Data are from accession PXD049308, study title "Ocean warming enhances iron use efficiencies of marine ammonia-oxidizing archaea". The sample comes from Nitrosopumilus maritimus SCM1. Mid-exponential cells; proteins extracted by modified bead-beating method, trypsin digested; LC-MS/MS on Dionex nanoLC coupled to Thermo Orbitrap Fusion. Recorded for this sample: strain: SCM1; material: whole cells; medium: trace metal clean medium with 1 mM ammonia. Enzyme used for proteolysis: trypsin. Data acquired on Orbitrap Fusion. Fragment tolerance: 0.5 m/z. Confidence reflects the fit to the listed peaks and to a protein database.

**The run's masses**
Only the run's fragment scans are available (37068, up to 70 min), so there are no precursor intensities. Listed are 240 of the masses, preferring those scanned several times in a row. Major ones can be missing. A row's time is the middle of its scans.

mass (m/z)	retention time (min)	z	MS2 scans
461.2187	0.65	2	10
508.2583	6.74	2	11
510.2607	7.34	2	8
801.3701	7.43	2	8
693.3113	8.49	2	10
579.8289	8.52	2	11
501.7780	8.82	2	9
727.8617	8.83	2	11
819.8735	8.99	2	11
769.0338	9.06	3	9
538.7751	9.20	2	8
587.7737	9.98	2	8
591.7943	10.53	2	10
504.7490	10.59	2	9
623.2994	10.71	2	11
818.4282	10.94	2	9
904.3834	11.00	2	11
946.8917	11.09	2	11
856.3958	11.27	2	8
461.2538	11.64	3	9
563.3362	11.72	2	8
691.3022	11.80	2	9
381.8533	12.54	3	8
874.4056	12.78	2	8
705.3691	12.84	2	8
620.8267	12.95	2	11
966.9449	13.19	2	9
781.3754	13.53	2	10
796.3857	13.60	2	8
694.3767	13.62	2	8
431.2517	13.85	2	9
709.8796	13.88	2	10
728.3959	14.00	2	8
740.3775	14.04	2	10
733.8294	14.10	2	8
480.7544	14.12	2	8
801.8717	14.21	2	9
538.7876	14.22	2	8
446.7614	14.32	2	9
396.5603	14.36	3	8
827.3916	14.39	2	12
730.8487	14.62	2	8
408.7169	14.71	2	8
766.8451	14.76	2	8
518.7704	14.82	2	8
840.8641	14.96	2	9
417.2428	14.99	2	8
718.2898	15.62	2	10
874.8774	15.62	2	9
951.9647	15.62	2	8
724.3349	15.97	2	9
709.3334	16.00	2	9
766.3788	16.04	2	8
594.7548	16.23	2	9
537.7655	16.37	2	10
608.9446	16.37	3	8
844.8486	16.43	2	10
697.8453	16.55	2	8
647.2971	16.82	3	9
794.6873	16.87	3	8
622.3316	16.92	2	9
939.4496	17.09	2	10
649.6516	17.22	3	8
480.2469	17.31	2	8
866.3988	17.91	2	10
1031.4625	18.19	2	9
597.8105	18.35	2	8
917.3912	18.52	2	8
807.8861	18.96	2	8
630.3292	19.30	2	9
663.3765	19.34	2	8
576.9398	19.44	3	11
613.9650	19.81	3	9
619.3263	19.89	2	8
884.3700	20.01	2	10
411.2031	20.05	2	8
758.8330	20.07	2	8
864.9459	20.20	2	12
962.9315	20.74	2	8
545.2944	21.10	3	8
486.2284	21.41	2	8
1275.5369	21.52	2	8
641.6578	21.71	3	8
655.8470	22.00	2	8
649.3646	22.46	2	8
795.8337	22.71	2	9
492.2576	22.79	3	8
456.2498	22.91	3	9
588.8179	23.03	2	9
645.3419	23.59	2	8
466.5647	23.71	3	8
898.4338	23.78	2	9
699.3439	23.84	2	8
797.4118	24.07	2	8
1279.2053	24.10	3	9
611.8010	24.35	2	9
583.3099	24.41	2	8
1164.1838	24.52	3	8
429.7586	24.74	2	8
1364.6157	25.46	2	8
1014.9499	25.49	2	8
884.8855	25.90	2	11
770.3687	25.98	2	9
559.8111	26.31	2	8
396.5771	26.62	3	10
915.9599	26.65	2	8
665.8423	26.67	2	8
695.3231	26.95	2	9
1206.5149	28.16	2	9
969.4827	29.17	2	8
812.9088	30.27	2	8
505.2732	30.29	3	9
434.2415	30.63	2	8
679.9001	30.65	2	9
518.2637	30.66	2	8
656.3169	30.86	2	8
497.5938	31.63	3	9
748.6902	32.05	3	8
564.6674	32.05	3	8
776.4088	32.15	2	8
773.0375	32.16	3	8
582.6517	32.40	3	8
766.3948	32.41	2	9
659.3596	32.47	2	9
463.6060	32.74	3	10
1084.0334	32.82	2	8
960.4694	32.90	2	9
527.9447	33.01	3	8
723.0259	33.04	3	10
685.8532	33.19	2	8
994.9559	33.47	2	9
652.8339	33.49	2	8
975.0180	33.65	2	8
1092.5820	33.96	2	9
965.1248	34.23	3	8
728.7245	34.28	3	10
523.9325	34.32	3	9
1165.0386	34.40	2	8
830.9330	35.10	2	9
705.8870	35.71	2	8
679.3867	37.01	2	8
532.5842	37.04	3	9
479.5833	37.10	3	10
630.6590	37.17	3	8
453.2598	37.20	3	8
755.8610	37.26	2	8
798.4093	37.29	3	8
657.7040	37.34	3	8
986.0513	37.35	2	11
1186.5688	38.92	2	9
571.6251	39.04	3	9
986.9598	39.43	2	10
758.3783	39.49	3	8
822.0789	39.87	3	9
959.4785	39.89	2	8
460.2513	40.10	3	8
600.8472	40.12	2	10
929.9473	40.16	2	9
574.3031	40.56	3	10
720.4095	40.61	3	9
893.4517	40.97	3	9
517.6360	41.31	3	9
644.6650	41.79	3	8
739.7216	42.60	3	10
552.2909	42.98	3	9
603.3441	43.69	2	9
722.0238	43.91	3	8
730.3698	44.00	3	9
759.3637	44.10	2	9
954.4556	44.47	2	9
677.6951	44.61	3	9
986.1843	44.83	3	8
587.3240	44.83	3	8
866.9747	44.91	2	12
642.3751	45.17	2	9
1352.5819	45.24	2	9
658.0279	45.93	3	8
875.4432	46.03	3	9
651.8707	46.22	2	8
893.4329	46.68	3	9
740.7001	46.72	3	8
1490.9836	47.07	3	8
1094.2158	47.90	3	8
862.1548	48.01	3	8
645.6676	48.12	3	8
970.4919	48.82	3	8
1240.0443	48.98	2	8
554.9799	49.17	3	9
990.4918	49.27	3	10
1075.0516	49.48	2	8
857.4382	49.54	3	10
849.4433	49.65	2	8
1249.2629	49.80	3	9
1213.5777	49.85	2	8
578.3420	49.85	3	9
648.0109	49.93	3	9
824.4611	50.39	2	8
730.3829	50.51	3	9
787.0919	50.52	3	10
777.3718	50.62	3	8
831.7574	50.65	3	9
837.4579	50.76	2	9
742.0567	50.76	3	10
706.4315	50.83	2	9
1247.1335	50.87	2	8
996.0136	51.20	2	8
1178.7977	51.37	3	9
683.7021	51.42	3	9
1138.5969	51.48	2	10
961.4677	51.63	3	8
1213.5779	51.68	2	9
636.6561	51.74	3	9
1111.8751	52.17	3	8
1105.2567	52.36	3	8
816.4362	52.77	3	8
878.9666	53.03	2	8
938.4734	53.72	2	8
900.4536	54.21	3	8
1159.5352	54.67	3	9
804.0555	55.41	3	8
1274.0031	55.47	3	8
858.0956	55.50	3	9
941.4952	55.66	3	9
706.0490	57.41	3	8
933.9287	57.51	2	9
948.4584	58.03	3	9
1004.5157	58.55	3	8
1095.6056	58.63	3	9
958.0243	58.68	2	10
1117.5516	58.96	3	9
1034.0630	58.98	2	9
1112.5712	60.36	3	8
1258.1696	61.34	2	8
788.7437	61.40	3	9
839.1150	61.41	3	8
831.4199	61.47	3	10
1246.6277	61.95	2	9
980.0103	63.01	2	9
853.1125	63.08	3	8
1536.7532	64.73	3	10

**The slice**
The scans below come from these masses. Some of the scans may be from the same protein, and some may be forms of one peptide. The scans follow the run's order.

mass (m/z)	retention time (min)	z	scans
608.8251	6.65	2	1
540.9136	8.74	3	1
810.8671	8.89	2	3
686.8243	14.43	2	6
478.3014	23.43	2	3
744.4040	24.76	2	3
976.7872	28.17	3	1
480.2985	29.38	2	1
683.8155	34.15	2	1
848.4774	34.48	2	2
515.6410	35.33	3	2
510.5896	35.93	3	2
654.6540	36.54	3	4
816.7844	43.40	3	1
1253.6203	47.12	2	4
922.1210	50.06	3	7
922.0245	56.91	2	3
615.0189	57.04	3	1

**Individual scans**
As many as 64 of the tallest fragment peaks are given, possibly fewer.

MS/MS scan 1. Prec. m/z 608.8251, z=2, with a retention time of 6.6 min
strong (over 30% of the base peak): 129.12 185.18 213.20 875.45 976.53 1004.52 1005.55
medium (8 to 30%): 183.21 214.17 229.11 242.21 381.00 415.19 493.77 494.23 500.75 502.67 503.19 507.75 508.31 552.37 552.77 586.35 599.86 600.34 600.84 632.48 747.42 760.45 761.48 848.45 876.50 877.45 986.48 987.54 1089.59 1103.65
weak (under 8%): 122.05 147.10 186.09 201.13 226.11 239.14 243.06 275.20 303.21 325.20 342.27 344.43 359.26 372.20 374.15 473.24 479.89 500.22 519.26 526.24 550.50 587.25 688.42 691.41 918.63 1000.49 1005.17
Best candidate: LVEDEELNKK (0.99)
Peak assignments:
| m/z | ion |
|---|---|
| 129.12 | y1-H2O |
| 147.10 | y1 |
| 185.18 | a2 |
| 213.20 | b2 |
| 275.20 | y2 |
| 325.20 | b3-NH3 |
| 342.27 | b3 |
| 372.20 | y3-NH3 |
| 381.00 | y6 2+ |
| 493.77 | y8-H2O 2+ |
| 552.37 | y9 2+ |
| 586.35 | b5 |
| 599.86 | p-H2O 2+ |
| 760.45 | y6 |
| 875.45 | y7 |
| 876.50 | y7 iso1 |
| 986.48 | y8-H2O |
| 987.54 | y8-NH3 |
| 1004.52 | y8 |
| 1103.65 | y9 |

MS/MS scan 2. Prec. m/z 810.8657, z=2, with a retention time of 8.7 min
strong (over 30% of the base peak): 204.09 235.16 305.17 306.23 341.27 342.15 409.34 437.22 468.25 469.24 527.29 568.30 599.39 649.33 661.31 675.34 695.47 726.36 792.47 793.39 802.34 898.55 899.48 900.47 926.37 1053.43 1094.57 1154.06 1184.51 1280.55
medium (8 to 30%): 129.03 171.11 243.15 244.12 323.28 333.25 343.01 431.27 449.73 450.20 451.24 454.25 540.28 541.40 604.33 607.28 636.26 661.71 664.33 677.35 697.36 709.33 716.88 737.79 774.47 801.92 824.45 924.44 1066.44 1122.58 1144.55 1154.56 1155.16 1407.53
Best candidate: AVEHMEDNPAWHGK (0.99)
Peak assignments:
| m/z | ion |
|---|---|
| 129.03 | y1-H2O |
| 171.11 | b2 |
| 204.09 | y2 |
| 323.28 | y3-H2O |
| 341.27 | y3 |
| 437.22 | b4 |
| 527.29 | y4 |
| 540.28 | a5 |
| 568.30 | b5 |
| 661.31 | y11 2+ |
| 677.35 | y6-H2O |
| 695.47 | y6 |
| 697.36 | b6 |
| 709.33 | b12 2+ |
| 716.88 | y12-H2O 2+ |
| 737.79 | b13 2+ |
| 802.34 | p-H2O 2+ |
| 924.44 | y8 |
| 926.37 | b8 |
| 1053.43 | y9 |
| 1066.44 | a10 |
| 1094.57 | b10 |
| 1184.51 | y10 |
| 1280.55 | b11 |

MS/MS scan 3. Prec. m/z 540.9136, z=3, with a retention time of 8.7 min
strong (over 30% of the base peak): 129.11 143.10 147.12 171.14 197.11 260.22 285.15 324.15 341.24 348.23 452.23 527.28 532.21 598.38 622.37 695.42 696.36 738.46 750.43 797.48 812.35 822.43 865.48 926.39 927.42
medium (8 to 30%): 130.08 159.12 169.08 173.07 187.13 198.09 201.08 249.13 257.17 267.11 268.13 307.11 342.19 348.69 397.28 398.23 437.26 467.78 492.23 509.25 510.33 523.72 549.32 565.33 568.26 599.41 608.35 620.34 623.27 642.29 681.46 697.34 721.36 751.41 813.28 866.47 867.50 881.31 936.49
Same neutral mass as scan 2, at another charge and at about the same time. Recurring here: that scan's b2, b4, b5, b8, y3, y4 and y6.
Best candidate: AVEHMEDNPAWHGK (0.99)
Peak assignments:
| m/z | ion |
|---|---|
| 129.11 | y1-H2O |
| 143.10 | a2 |
| 147.12 | y1 |
| 159.12 | immonium W |
| 171.14 | b2 |
| 187.13 | y2-NH3 |
| 341.24 | y3 |
| 348.23 | y6 2+ |
| 437.26 | b4 |
| 509.25 | y4-H2O |
| 527.28 | y4 |
| 568.26 | b5 |
| 598.38 | y5 |
| 599.41 | y5 iso1 |
| 695.42 | y6 |
| 696.36 | y6 iso1 |
| 812.35 | b7 |
| 813.28 | b7 iso1 |
| 926.39 | b8 |
| 927.42 | b8 iso1 |

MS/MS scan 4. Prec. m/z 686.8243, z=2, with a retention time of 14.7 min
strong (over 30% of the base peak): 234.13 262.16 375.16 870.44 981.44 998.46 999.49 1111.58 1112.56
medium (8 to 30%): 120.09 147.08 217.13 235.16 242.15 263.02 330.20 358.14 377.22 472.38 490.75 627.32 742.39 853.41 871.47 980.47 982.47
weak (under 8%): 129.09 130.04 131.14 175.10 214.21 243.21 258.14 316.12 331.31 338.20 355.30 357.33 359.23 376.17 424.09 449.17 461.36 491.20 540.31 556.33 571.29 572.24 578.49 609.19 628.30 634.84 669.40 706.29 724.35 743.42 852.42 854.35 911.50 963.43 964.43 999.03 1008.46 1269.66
Best candidate: NFIQQDSYTEK (0.99)
Peak assignments:
| m/z | ion |
|---|---|
| 120.09 | immonium F |
| 129.09 | y1-H2O |
| 130.04 | y1-NH3 |
| 147.08 | y1 |
| 234.13 | a2 |
| 258.14 | y2-H2O |
| 262.16 | b2 |
| 357.33 | b3-H2O |
| 358.14 | b3-NH3 |
| 375.16 | b3 |
| 376.17 | b3 iso1 |
| 377.22 | y3 |
| 490.75 | y8-H2O 2+ |
| 540.31 | y4 |
| 556.33 | y9 2+ |
| 627.32 | y5 |
| 628.30 | y5 iso1 |
| 724.35 | y6-H2O |
| 742.39 | y6 |
| 743.42 | y6 iso1 |
| 852.42 | y7-H2O |
| 853.41 | y7-NH3 |
| 854.35 | y7-NH3 iso1 |
| 870.44 | y7 |
| 871.47 | y7 iso1 |
| 980.47 | y8-H2O |
| 981.44 | y8-NH3 |
| 982.47 | y8-NH3 iso1 |
| 998.46 | y8 |
| 1111.58 | y9 |
| 1112.56 | y9 iso1 |

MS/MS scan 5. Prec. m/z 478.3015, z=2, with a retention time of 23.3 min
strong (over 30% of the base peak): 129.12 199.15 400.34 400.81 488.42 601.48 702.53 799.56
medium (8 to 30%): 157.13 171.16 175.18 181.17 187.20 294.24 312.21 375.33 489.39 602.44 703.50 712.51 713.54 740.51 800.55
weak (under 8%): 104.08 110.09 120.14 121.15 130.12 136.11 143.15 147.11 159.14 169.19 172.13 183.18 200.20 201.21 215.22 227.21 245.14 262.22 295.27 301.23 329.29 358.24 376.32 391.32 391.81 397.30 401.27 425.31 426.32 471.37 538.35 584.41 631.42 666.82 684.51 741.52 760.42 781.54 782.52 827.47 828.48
Best candidate: GVPTIIISR (0.99)
Peak assignments:
| m/z | ion |
|---|---|
| 129.12 | a2 |
| 157.13 | b2 |
| 175.18 | y1 |
| 262.22 | y2 |
| 301.23 | y5 2+ |
| 358.24 | y3-NH3 |
| 375.33 | y3 |
| 376.32 | y3 iso1 |
| 400.34 | y7 2+ |
| 471.37 | y4-NH3 |
| 488.42 | y4 |
| 489.39 | y4 iso1 |
| 584.41 | y5-NH3 |
| 601.48 | y5 |
| 602.44 | y5 iso1 |
| 684.51 | y6-H2O |
| 702.53 | y6 |
| 703.50 | y6 iso1 |
| 782.52 | y7-NH3 |
| 799.56 | y7 |
| 800.55 | y7 iso1 |

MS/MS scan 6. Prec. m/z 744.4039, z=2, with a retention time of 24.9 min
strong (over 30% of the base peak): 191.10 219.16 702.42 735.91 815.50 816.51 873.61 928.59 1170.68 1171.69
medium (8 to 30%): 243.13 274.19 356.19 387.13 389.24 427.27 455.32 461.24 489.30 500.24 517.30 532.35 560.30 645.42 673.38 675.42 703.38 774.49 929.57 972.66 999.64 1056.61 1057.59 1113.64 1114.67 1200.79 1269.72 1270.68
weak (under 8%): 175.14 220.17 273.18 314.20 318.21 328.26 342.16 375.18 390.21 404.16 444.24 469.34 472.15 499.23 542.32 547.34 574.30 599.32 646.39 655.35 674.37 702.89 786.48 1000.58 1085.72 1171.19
Best candidate: AFVGGGAIIGQQDVR (0.99)
Peak assignments:
| m/z | ion |
|---|---|
| 175.14 | y1 |
| 191.10 | a2 |
| 219.16 | b2 |
| 274.19 | y2 |
| 318.21 | b3 |
| 375.18 | b4 |
| 389.24 | y3 |
| 404.16 | a5 |
| 461.24 | a6 |
| 489.30 | b6 |
| 499.23 | y4-H2O |
| 500.24 | y4-NH3 or y9 2+ |
| 517.30 | y4 |
| 532.35 | a7 |
| 542.32 | b7-H2O |
| 560.30 | b7 |
| 645.42 | y5 |
| 655.35 | b8-H2O |
| 673.38 | b8 |
| 674.37 | b8 iso1 |
| 702.42 | y6 |
| 786.48 | b9 |
| 815.50 | y7 |
| 816.51 | y7 iso1 |
| 928.59 | y8 |
| 929.57 | y8 iso1 |
| 999.64 | y9 |
| 1000.58 | y9 iso1 |
| 1056.61 | y10 |
| 1057.59 | y10 iso1 |
| 1113.64 | y11 |
| 1114.67 | y11 iso1 |
| 1170.68 | y12 |
| 1269.72 | y13 |
| 1270.68 | y13 iso1 |

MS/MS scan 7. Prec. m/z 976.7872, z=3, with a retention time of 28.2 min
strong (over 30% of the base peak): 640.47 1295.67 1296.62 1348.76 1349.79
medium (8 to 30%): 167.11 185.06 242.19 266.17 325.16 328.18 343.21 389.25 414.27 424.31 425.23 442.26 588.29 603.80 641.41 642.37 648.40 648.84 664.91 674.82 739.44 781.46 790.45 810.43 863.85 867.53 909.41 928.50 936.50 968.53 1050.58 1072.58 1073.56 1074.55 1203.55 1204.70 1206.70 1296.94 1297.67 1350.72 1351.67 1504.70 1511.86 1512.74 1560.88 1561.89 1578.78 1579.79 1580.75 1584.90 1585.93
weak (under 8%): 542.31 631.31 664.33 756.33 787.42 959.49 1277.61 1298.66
Best candidate: EAAAVAESSAGQMFPSVPTESAASTESTSK (0.90)
Peak assignments:
| m/z | ion |
|---|---|
| 325.16 | b4-H2O |
| 343.21 | b4 |
| 414.27 | a5 |
| 424.31 | b5-H2O |
| 442.26 | b5 |
| 648.40 | y13 2+ |
| 739.44 | y7 |
| 810.43 | y8 |
| 863.85 | y17 2+ |
| 968.53 | y10 |
| 1072.58 | b12 |
| 1073.56 | b12 iso1 |
| 1203.55 | b13 |
| 1204.70 | b13 iso1 |
| 1277.61 | y13-H2O |
| 1295.67 | y13 |
| 1296.62 | y13 iso1 |
| 1578.78 | y16 |
| 1579.79 | y16 iso1 |

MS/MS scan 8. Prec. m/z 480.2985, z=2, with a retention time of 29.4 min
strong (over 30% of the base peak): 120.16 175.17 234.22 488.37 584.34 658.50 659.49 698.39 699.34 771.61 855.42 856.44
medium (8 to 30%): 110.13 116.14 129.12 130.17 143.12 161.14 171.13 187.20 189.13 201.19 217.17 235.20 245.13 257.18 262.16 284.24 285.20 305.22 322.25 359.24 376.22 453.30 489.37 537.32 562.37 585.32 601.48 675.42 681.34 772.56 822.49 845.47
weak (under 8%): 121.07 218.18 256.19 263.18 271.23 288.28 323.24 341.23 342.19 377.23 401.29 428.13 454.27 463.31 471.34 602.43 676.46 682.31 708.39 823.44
Best candidate: STLGLSIIR (0.99)
Peak assignments:
| m/z | ion |
|---|---|
| 161.14 | a2 |
| 171.13 | b2-H2O |
| 175.17 | y1 |
| 189.13 | b2 |
| 271.23 | y2-NH3 |
| 284.24 | b3-H2O |
| 288.28 | y2 |
| 341.23 | b4-H2O |
| 342.19 | b4-NH3 |
| 359.24 | b4 |
| 401.29 | y3 |
| 488.37 | y4 |
| 489.37 | y4 iso1 |
| 601.48 | y5 |
| 602.43 | y5 iso1 |
| 658.50 | y6 |
| 659.49 | y6 iso1 |
| 771.61 | y7 |
| 772.56 | y7 iso1 |

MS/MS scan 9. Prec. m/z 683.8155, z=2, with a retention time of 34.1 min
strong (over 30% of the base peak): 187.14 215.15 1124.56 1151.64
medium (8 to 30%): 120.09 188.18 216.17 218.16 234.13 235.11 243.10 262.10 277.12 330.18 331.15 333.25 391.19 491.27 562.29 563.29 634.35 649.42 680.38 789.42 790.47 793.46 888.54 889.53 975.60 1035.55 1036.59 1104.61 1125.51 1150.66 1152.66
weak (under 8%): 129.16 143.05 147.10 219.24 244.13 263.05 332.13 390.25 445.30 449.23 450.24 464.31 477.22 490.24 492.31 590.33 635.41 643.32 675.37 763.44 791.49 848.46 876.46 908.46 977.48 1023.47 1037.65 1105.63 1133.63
Best candidate: LETDDLSEMWK (0.99)
Peak assignments:
| m/z | ion |
|---|---|
| 129.16 | y1-H2O |
| 147.10 | y1 |
| 215.15 | a2 |
| 243.10 | b2 |
| 333.25 | y2 |
| 464.31 | y3 |
| 680.38 | y5 |
| 793.46 | y6 |
| 908.46 | y7 |
| 1023.47 | y8 |
| 1124.56 | y9 |
| 1125.51 | y9 iso1 |

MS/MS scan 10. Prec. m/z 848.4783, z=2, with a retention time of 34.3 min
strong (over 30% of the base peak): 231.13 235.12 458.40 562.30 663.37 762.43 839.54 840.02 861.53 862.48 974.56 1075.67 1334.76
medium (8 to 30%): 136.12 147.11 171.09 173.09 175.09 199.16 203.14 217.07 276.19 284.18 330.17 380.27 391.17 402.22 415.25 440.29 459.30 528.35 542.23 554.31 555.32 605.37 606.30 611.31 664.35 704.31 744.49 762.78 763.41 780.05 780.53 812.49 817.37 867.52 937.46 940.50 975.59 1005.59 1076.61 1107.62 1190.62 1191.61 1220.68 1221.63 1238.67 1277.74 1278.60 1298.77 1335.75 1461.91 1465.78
Best candidate: HPYTQGLLQSIPTLK (0.90)
Peak assignments:
| m/z | ion |
|---|---|
| 136.12 | immonium Y |
| 147.11 | y1 |
| 217.07 | b2-H2O |
| 235.12 | b2 |
| 380.27 | b3-H2O |
| 440.29 | y4-H2O |
| 458.40 | y4 |
| 459.30 | y4 iso1 |
| 780.05 | y14 2+ |
| 839.54 | p-H2O 2+ |
| 1107.62 | b10-H2O |
| 1220.68 | b11-H2O |
| 1221.63 | b11-H2O iso1 |
| 1238.67 | b11 |
| 1298.77 | y12 |
| 1461.91 | y13 |

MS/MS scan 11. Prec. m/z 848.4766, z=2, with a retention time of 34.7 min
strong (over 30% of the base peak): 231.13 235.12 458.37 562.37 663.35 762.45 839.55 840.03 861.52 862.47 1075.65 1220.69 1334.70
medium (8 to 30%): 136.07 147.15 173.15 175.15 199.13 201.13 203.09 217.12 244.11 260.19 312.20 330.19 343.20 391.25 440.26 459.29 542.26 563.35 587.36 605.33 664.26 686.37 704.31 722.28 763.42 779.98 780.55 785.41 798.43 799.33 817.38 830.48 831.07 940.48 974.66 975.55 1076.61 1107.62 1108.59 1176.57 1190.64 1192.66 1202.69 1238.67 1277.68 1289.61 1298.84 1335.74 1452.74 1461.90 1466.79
The same precursor as scan 10 and at about the same time. Shared peaks include scan 10's b2, b11, y1, y4, y12, y13 and y14 2+.
Best candidate: HPYTQGLLQSIPTLK (0.99)
Peak assignments:
| m/z | ion |
|---|---|
| 136.07 | immonium Y |
| 147.15 | y1 |
| 217.12 | b2-H2O |
| 235.12 | b2 |
| 260.19 | y2 |
| 343.20 | y3-H2O |
| 440.26 | y4-H2O |
| 458.37 | y4 |
| 459.29 | y4 iso1 |
| 779.98 | y14 2+ |
| 839.55 | p-H2O 2+ |
| 1107.62 | b10-H2O |
| 1220.69 | b11-H2O |
| 1238.67 | b11 |
| 1298.84 | y12 |
| 1461.90 | y13 |

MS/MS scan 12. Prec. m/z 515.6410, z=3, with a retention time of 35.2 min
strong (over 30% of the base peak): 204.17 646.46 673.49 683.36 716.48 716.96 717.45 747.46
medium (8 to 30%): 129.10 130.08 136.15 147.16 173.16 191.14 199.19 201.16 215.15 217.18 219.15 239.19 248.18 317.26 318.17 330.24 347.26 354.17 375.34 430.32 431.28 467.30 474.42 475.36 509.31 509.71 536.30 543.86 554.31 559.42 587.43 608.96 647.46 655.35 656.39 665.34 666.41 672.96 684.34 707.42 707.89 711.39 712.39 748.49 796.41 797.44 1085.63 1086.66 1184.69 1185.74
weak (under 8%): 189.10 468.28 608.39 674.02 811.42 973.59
Best candidate: ISEELFRPILVTK (0.99)
Peak assignments:
| m/z | ion |
|---|---|
| 129.10 | y1-H2O |
| 147.16 | y1 |
| 173.16 | a2 |
| 201.16 | b2 |
| 248.18 | y2 |
| 330.24 | b3 or y3-NH3 |
| 347.26 | y3 |
| 509.71 | p-H2O 3+ |
| 554.31 | b5-H2O |
| 608.39 | y10 2+ |
| 672.96 | y11 2+ |
| 716.48 | y12 2+ |
| 973.59 | y8 |
| 1085.63 | b9 |

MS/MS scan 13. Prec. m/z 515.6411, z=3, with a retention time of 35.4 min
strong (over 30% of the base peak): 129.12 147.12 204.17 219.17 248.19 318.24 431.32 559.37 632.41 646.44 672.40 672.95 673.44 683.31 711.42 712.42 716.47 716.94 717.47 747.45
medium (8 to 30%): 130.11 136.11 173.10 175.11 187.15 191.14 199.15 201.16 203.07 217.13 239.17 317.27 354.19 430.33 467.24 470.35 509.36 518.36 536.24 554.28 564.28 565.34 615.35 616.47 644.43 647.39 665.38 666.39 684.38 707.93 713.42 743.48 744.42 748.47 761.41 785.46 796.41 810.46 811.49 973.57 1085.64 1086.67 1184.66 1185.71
Same precursor as scan 12 and at about the same time. Recurring here: scan 12's b2, b9, y1, y2, y8, y11 2+ and y12 2+.
Best candidate: ISEELFRPILVTK (0.99)
Peak assignments:
| m/z | ion |
|---|---|
| 129.12 | y1-H2O |
| 147.12 | y1 |
| 173.10 | a2 |
| 201.16 | b2 |
| 248.19 | y2 |
| 554.28 | b5-H2O |
| 672.95 | y11 2+ |
| 716.47 | y12 2+ |
| 973.57 | y8 |
| 1085.64 | b9 |

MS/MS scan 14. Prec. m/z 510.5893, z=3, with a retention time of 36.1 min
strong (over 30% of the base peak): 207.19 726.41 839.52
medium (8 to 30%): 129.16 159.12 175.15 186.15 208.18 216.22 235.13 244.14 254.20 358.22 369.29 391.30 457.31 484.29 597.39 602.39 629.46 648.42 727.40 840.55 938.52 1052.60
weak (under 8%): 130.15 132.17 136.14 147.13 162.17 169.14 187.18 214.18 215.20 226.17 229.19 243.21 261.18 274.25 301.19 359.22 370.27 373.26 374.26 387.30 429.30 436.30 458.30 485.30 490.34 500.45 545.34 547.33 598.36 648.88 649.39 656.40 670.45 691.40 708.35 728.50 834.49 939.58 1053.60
Best candidate: SFGWNVIEIDGHR (0.99)
Peak assignments:
| m/z | ion |
|---|---|
| 159.12 | immonium W |
| 175.15 | y1 |
| 207.19 | a2 |
| 235.13 | b2 |
| 274.25 | b3-H2O |
| 369.29 | y3 |
| 370.27 | y3 iso1 |
| 484.29 | y4 |
| 485.30 | y4 iso1 |
| 597.39 | y5 |
| 598.36 | y5 iso1 |
| 648.42 | y11 2+ |
| 691.40 | b6 |
| 708.35 | y6-H2O |
| 726.41 | y6 |
| 727.40 | y6 iso1 |
| 839.52 | y7 |
| 840.55 | y7 iso1 |
| 938.52 | y8 |
| 939.58 | y8 iso1 |
| 1052.60 | y9 |
| 1053.60 | y9 iso1 |

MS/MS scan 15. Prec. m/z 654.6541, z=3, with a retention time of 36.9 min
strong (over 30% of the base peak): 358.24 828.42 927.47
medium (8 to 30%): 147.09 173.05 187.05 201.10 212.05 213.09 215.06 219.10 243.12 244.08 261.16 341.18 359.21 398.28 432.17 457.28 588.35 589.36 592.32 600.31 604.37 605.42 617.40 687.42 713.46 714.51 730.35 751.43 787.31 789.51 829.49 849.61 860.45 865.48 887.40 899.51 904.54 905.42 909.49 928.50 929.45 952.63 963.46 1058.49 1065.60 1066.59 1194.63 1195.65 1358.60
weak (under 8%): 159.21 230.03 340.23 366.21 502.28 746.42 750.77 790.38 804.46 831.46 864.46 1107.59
Best candidate: ADYIHLDVMDGQFVPNK (0.99)
Peak assignments:
| m/z | ion |
|---|---|
| 147.09 | y1 |
| 159.21 | a2 |
| 187.05 | b2 |
| 243.12 | y2-H2O |
| 261.16 | y2 |
| 340.23 | y3-H2O |
| 341.18 | y3-NH3 |
| 358.24 | y3 |
| 359.21 | y3 iso1 |
| 457.28 | y4 |
| 600.31 | b5 |
| 604.37 | y5 |
| 605.42 | y5 iso1 |
| 713.46 | b6 |
| 714.51 | b6 iso1 |
| 750.77 | y13 2+ |
| 789.51 | y7 |
| 828.42 | b7 |
| 829.49 | b7 iso1 |
| 887.40 | y8-NH3 |
| 899.51 | b16-H2O 2+ or a8 |
| 904.54 | y8 |
| 909.49 | b8-H2O |
| 927.47 | b8 |
| 928.50 | b8 iso1 |
| 1058.49 | b9 |
| 1358.60 | b12 |

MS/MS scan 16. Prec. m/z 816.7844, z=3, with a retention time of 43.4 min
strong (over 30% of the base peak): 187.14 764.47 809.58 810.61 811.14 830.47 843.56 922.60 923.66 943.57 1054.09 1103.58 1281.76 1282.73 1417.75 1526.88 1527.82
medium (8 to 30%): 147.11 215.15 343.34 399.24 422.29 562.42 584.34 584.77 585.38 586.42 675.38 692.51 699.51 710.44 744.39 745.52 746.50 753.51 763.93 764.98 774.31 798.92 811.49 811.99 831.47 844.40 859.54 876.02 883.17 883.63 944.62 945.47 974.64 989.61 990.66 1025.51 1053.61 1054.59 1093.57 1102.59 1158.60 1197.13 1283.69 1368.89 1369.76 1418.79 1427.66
Best candidate: ELRPLTVIPFDSHLMINEPVK (0.99)
Peak assignments:
| m/z | ion |
|---|---|
| 147.11 | y1 |
| 215.15 | a2 |
| 343.34 | y3 |
| 399.24 | b3 |
| 586.42 | y5 |
| 692.51 | b6-H2O |
| 699.51 | y6 |
| 710.44 | b6 |
| 753.51 | b13 2+ |
| 763.93 | y13 2+ |
| 809.58 | b7 |
| 811.14 | p-H2O 3+ |
| 830.47 | y7 |
| 831.47 | y7 iso1 |
| 922.60 | b8 |
| 923.66 | b8 iso1 |
| 943.57 | y8 |
| 944.62 | y8 iso1 |
| 1025.51 | y18 2+ |
| 1053.61 | b18 2+ |
| 1103.58 | y19 2+ |
| 1281.76 | b11 |
| 1368.89 | b12 |
| 1369.76 | b12 iso1 |
| 1526.88 | y13 |
| 1527.82 | y13 iso1 |

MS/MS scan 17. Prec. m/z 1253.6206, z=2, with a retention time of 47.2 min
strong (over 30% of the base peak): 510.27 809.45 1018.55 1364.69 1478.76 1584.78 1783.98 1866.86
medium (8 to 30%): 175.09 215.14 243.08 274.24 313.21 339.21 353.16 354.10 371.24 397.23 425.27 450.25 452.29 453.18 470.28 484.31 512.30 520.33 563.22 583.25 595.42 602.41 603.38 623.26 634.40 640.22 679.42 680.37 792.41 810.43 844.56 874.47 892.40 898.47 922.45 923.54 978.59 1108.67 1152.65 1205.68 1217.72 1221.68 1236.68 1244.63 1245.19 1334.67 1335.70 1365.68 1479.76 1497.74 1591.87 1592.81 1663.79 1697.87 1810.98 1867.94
Best candidate: QNQVGIGFAINPDTELPEWSYK (0.99)
Peak assignments:
| m/z | ion |
|---|---|
| 215.14 | a2 |
| 243.08 | b2 |
| 353.16 | b3-H2O |
| 354.10 | b3-NH3 |
| 371.24 | b3 |
| 397.23 | y3 |
| 452.29 | b4-H2O |
| 470.28 | b4 |
| 510.27 | b5-NH3 |
| 583.25 | y4 |
| 623.26 | b6-NH3 |
| 679.42 | b7-H2O |
| 680.37 | b7-NH3 |
| 792.41 | y6-NH3 |
| 809.45 | y6 |
| 810.43 | y6 iso1 |
| 844.56 | b8 |
| 898.47 | b9-NH3 |
| 922.45 | y7 |
| 1152.65 | y9 |
| 1221.68 | b12-H2O |
| 1244.63 | p-H2O 2+ |
| 1364.69 | y11 |
| 1365.68 | y11 iso1 |
| 1478.76 | y12 |
| 1479.76 | y12 iso1 |
| 1584.78 | b15 |
| 1591.87 | y13 |
| 1592.81 | y13 iso1 |
| 1697.87 | b16 |
| 1866.86 | y16 |
| 1867.94 | y16 iso1 |

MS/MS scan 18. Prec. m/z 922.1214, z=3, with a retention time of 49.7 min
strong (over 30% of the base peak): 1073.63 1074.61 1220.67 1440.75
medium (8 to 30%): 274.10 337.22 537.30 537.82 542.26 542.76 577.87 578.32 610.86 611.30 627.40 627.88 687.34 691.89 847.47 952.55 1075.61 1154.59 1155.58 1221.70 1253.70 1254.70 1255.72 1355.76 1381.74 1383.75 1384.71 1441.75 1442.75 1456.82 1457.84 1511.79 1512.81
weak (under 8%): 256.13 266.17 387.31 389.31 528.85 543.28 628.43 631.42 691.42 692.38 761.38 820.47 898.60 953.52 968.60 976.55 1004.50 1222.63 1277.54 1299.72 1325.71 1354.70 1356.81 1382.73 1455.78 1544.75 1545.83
Best candidate: GHAAPGLFSNMAVAGYFPESELETLR (0.99)
Peak assignments:
| m/z | ion |
|---|---|
| 266.17 | b3 |
| 337.22 | b4 |
| 389.31 | y3 |
| 537.30 | y9 2+ |
| 542.26 | b11 2+ |
| 577.87 | b12 2+ |
| 610.86 | y10 2+ |
| 627.40 | b13 2+ |
| 631.42 | y5 |
| 691.42 | b15 2+ |
| 820.47 | b9-H2O |
| 847.47 | y7 |
| 952.55 | b10 |
| 953.52 | b10 iso1 |
| 976.55 | y8 |
| 1073.63 | y9 |
| 1074.61 | y9 iso1 |
| 1154.59 | b12 |
| 1155.58 | b12 iso1 |
| 1220.67 | y10 |
| 1221.70 | y10 iso1 |
| 1253.70 | b13 |
| 1381.74 | b15 |
| 1382.73 | b15 iso1 |
| 1383.75 | y11 |
| 1384.71 | y11 iso1 |
| 1440.75 | y12 |
| 1441.75 | y12 iso1 |
| 1511.79 | y13 |
| 1512.81 | y13 iso1 |
| 1544.75 | b16 |
| 1545.83 | b16 iso1 |

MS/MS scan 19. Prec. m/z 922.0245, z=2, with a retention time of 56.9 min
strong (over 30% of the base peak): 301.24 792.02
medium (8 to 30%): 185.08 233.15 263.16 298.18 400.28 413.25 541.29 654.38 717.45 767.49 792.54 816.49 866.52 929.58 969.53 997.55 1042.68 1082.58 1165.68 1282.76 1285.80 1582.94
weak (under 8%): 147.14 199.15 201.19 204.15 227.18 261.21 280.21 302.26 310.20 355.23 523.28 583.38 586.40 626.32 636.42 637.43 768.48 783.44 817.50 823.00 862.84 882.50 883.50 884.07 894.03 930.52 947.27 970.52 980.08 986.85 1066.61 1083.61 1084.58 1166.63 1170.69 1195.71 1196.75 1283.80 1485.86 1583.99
Best candidate: FIPSLDQLIVMSVVPGK (0.99)
Peak assignments:
| m/z | ion |
|---|---|
| 147.14 | y1 |
| 204.15 | y2 |
| 233.15 | a2 |
| 261.21 | b2 |
| 301.24 | y3 |
| 400.28 | y4 |
| 586.40 | y6 |
| 717.45 | y7 |
| 783.44 | b7-H2O |
| 792.02 | y15 2+ |
| 816.49 | y8 |
| 817.50 | y8 iso1 |
| 929.58 | y9 |
| 930.52 | y9 iso1 |
| 1042.68 | y10 |
| 1170.69 | y11 |
| 1285.80 | y12 |
| 1485.86 | y14 |
| 1582.94 | y15 |
| 1583.99 | y15 iso1 |

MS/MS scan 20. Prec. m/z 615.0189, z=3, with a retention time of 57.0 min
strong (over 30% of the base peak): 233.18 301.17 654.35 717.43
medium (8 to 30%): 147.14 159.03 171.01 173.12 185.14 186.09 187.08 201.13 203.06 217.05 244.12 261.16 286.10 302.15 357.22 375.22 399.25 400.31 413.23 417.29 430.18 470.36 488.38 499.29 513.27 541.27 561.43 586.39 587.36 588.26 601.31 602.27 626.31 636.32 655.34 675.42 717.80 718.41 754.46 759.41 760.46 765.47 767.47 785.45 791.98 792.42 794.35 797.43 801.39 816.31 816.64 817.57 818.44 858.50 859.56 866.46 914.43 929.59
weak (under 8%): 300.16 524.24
Same neutral mass as scan 19, in a different charge state and at about the same time. Shared peaks include scan 19's b2, y1, y3, y4, y6, y7, y9 and y15 2+.
Best candidate: FIPSLDQLIVMSVVPGK (0.99)
Peak assignments:
| m/z | ion |
|---|---|
| 147.14 | y1 |
| 233.18 | a2 |
| 261.16 | b2 |
| 301.17 | y3 |
| 400.31 | y4 |
| 417.29 | a4 |
| 499.29 | y5 |
| 586.39 | y6 |
| 587.36 | y6 iso1 |
| 717.43 | y7 |
| 791.98 | y15 2+ |
| 801.39 | b7 |
| 914.43 | b8 |
| 929.59 | y9 |

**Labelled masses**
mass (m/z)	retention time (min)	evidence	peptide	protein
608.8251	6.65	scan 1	LVEDEELNKK	DUF385 domain-containing protein (A9A183)
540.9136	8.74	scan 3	AVEHMEDNPAWHGK	Ribulose-phosphate 3-epimerase (A9A411)
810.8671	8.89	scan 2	AVEHMEDNPAWHGK	Ribulose-phosphate 3-epimerase (A9A411)
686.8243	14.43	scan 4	NFIQQDSYTEK	Ribulose-phosphate 3-epimerase (A9A411)
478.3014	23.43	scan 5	GVPTIIISR	Ribulose-phosphate 3-epimerase (A9A411)
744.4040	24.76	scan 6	AFVGGGAIIGQQDVR	Ribulose-phosphate 3-epimerase (A9A411)
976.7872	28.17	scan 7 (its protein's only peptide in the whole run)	EAAAVAESSAGQMFPSVPTESAASTESTSK	SNF7 protein (A9A520) (rests on one peptide)
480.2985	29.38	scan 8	STLGLSIIR	Oligopeptide/dipeptide ABC transporter, ATPase subunit (A9A4I2)
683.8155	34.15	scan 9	LETDDLSEMWK	Ribulose-phosphate 3-epimerase (A9A411)
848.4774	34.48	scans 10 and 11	HPYTQGLLQSIPTLK	Oligopeptide/dipeptide ABC transporter, ATPase subunit (A9A4I2)
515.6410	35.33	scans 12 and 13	ISEELFRPILVTK	DUF385 domain-containing protein (A9A183)
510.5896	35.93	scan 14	SFGWNVIEIDGHR	Ribulose-phosphate 3-epimerase (A9A411)
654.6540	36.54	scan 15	ADYIHLDVMDGQFVPNK	Ribulose-phosphate 3-epimerase (A9A411)
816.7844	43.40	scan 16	ELRPLTVIPFDSHLMINEPVK	Ribulose-phosphate 3-epimerase (A9A411)
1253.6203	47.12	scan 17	QNQVGIGFAINPDTELPEWSYK	Ribulose-phosphate 3-epimerase (A9A411)
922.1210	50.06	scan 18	GHAAPGLFSNMAVAGYFPESELETLR	Ribulose-phosphate 3-epimerase (A9A411)
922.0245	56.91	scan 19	FIPSLDQLIVMSVVPGK	Ribulose-phosphate 3-epimerase (A9A411)
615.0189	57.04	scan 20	FIPSLDQLIVMSVVPGK	Ribulose-phosphate 3-epimerase (A9A411)

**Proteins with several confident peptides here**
- Scans 1, 12 and 13: 2 peptides of DUF385 domain-containing protein (Nmar_0473, A9A183). These scans cover residues 3-15 and 72-81 of its 105 residues.
- Scans 2, 3, 4, 5, 6, 9, 14, 15, 16, 17, 18, 19 and 20: 11 peptides of Ribulose-phosphate 3-epimerase (Nmar_0299, A9A411). These scans cover residues 69-94, 177-187, 195-205, 218-230, 246-254, 260-273, 317-333, 342-362, 396-434 and 484-498 of its 555 residues.
- Scans 8, 10 and 11: 2 peptides of Oligopeptide/dipeptide ABC transporter, ATPase subunit (Nmar_1064, A9A4I2). These scans cover residues 47-55 and 241-255 of its 311 residues.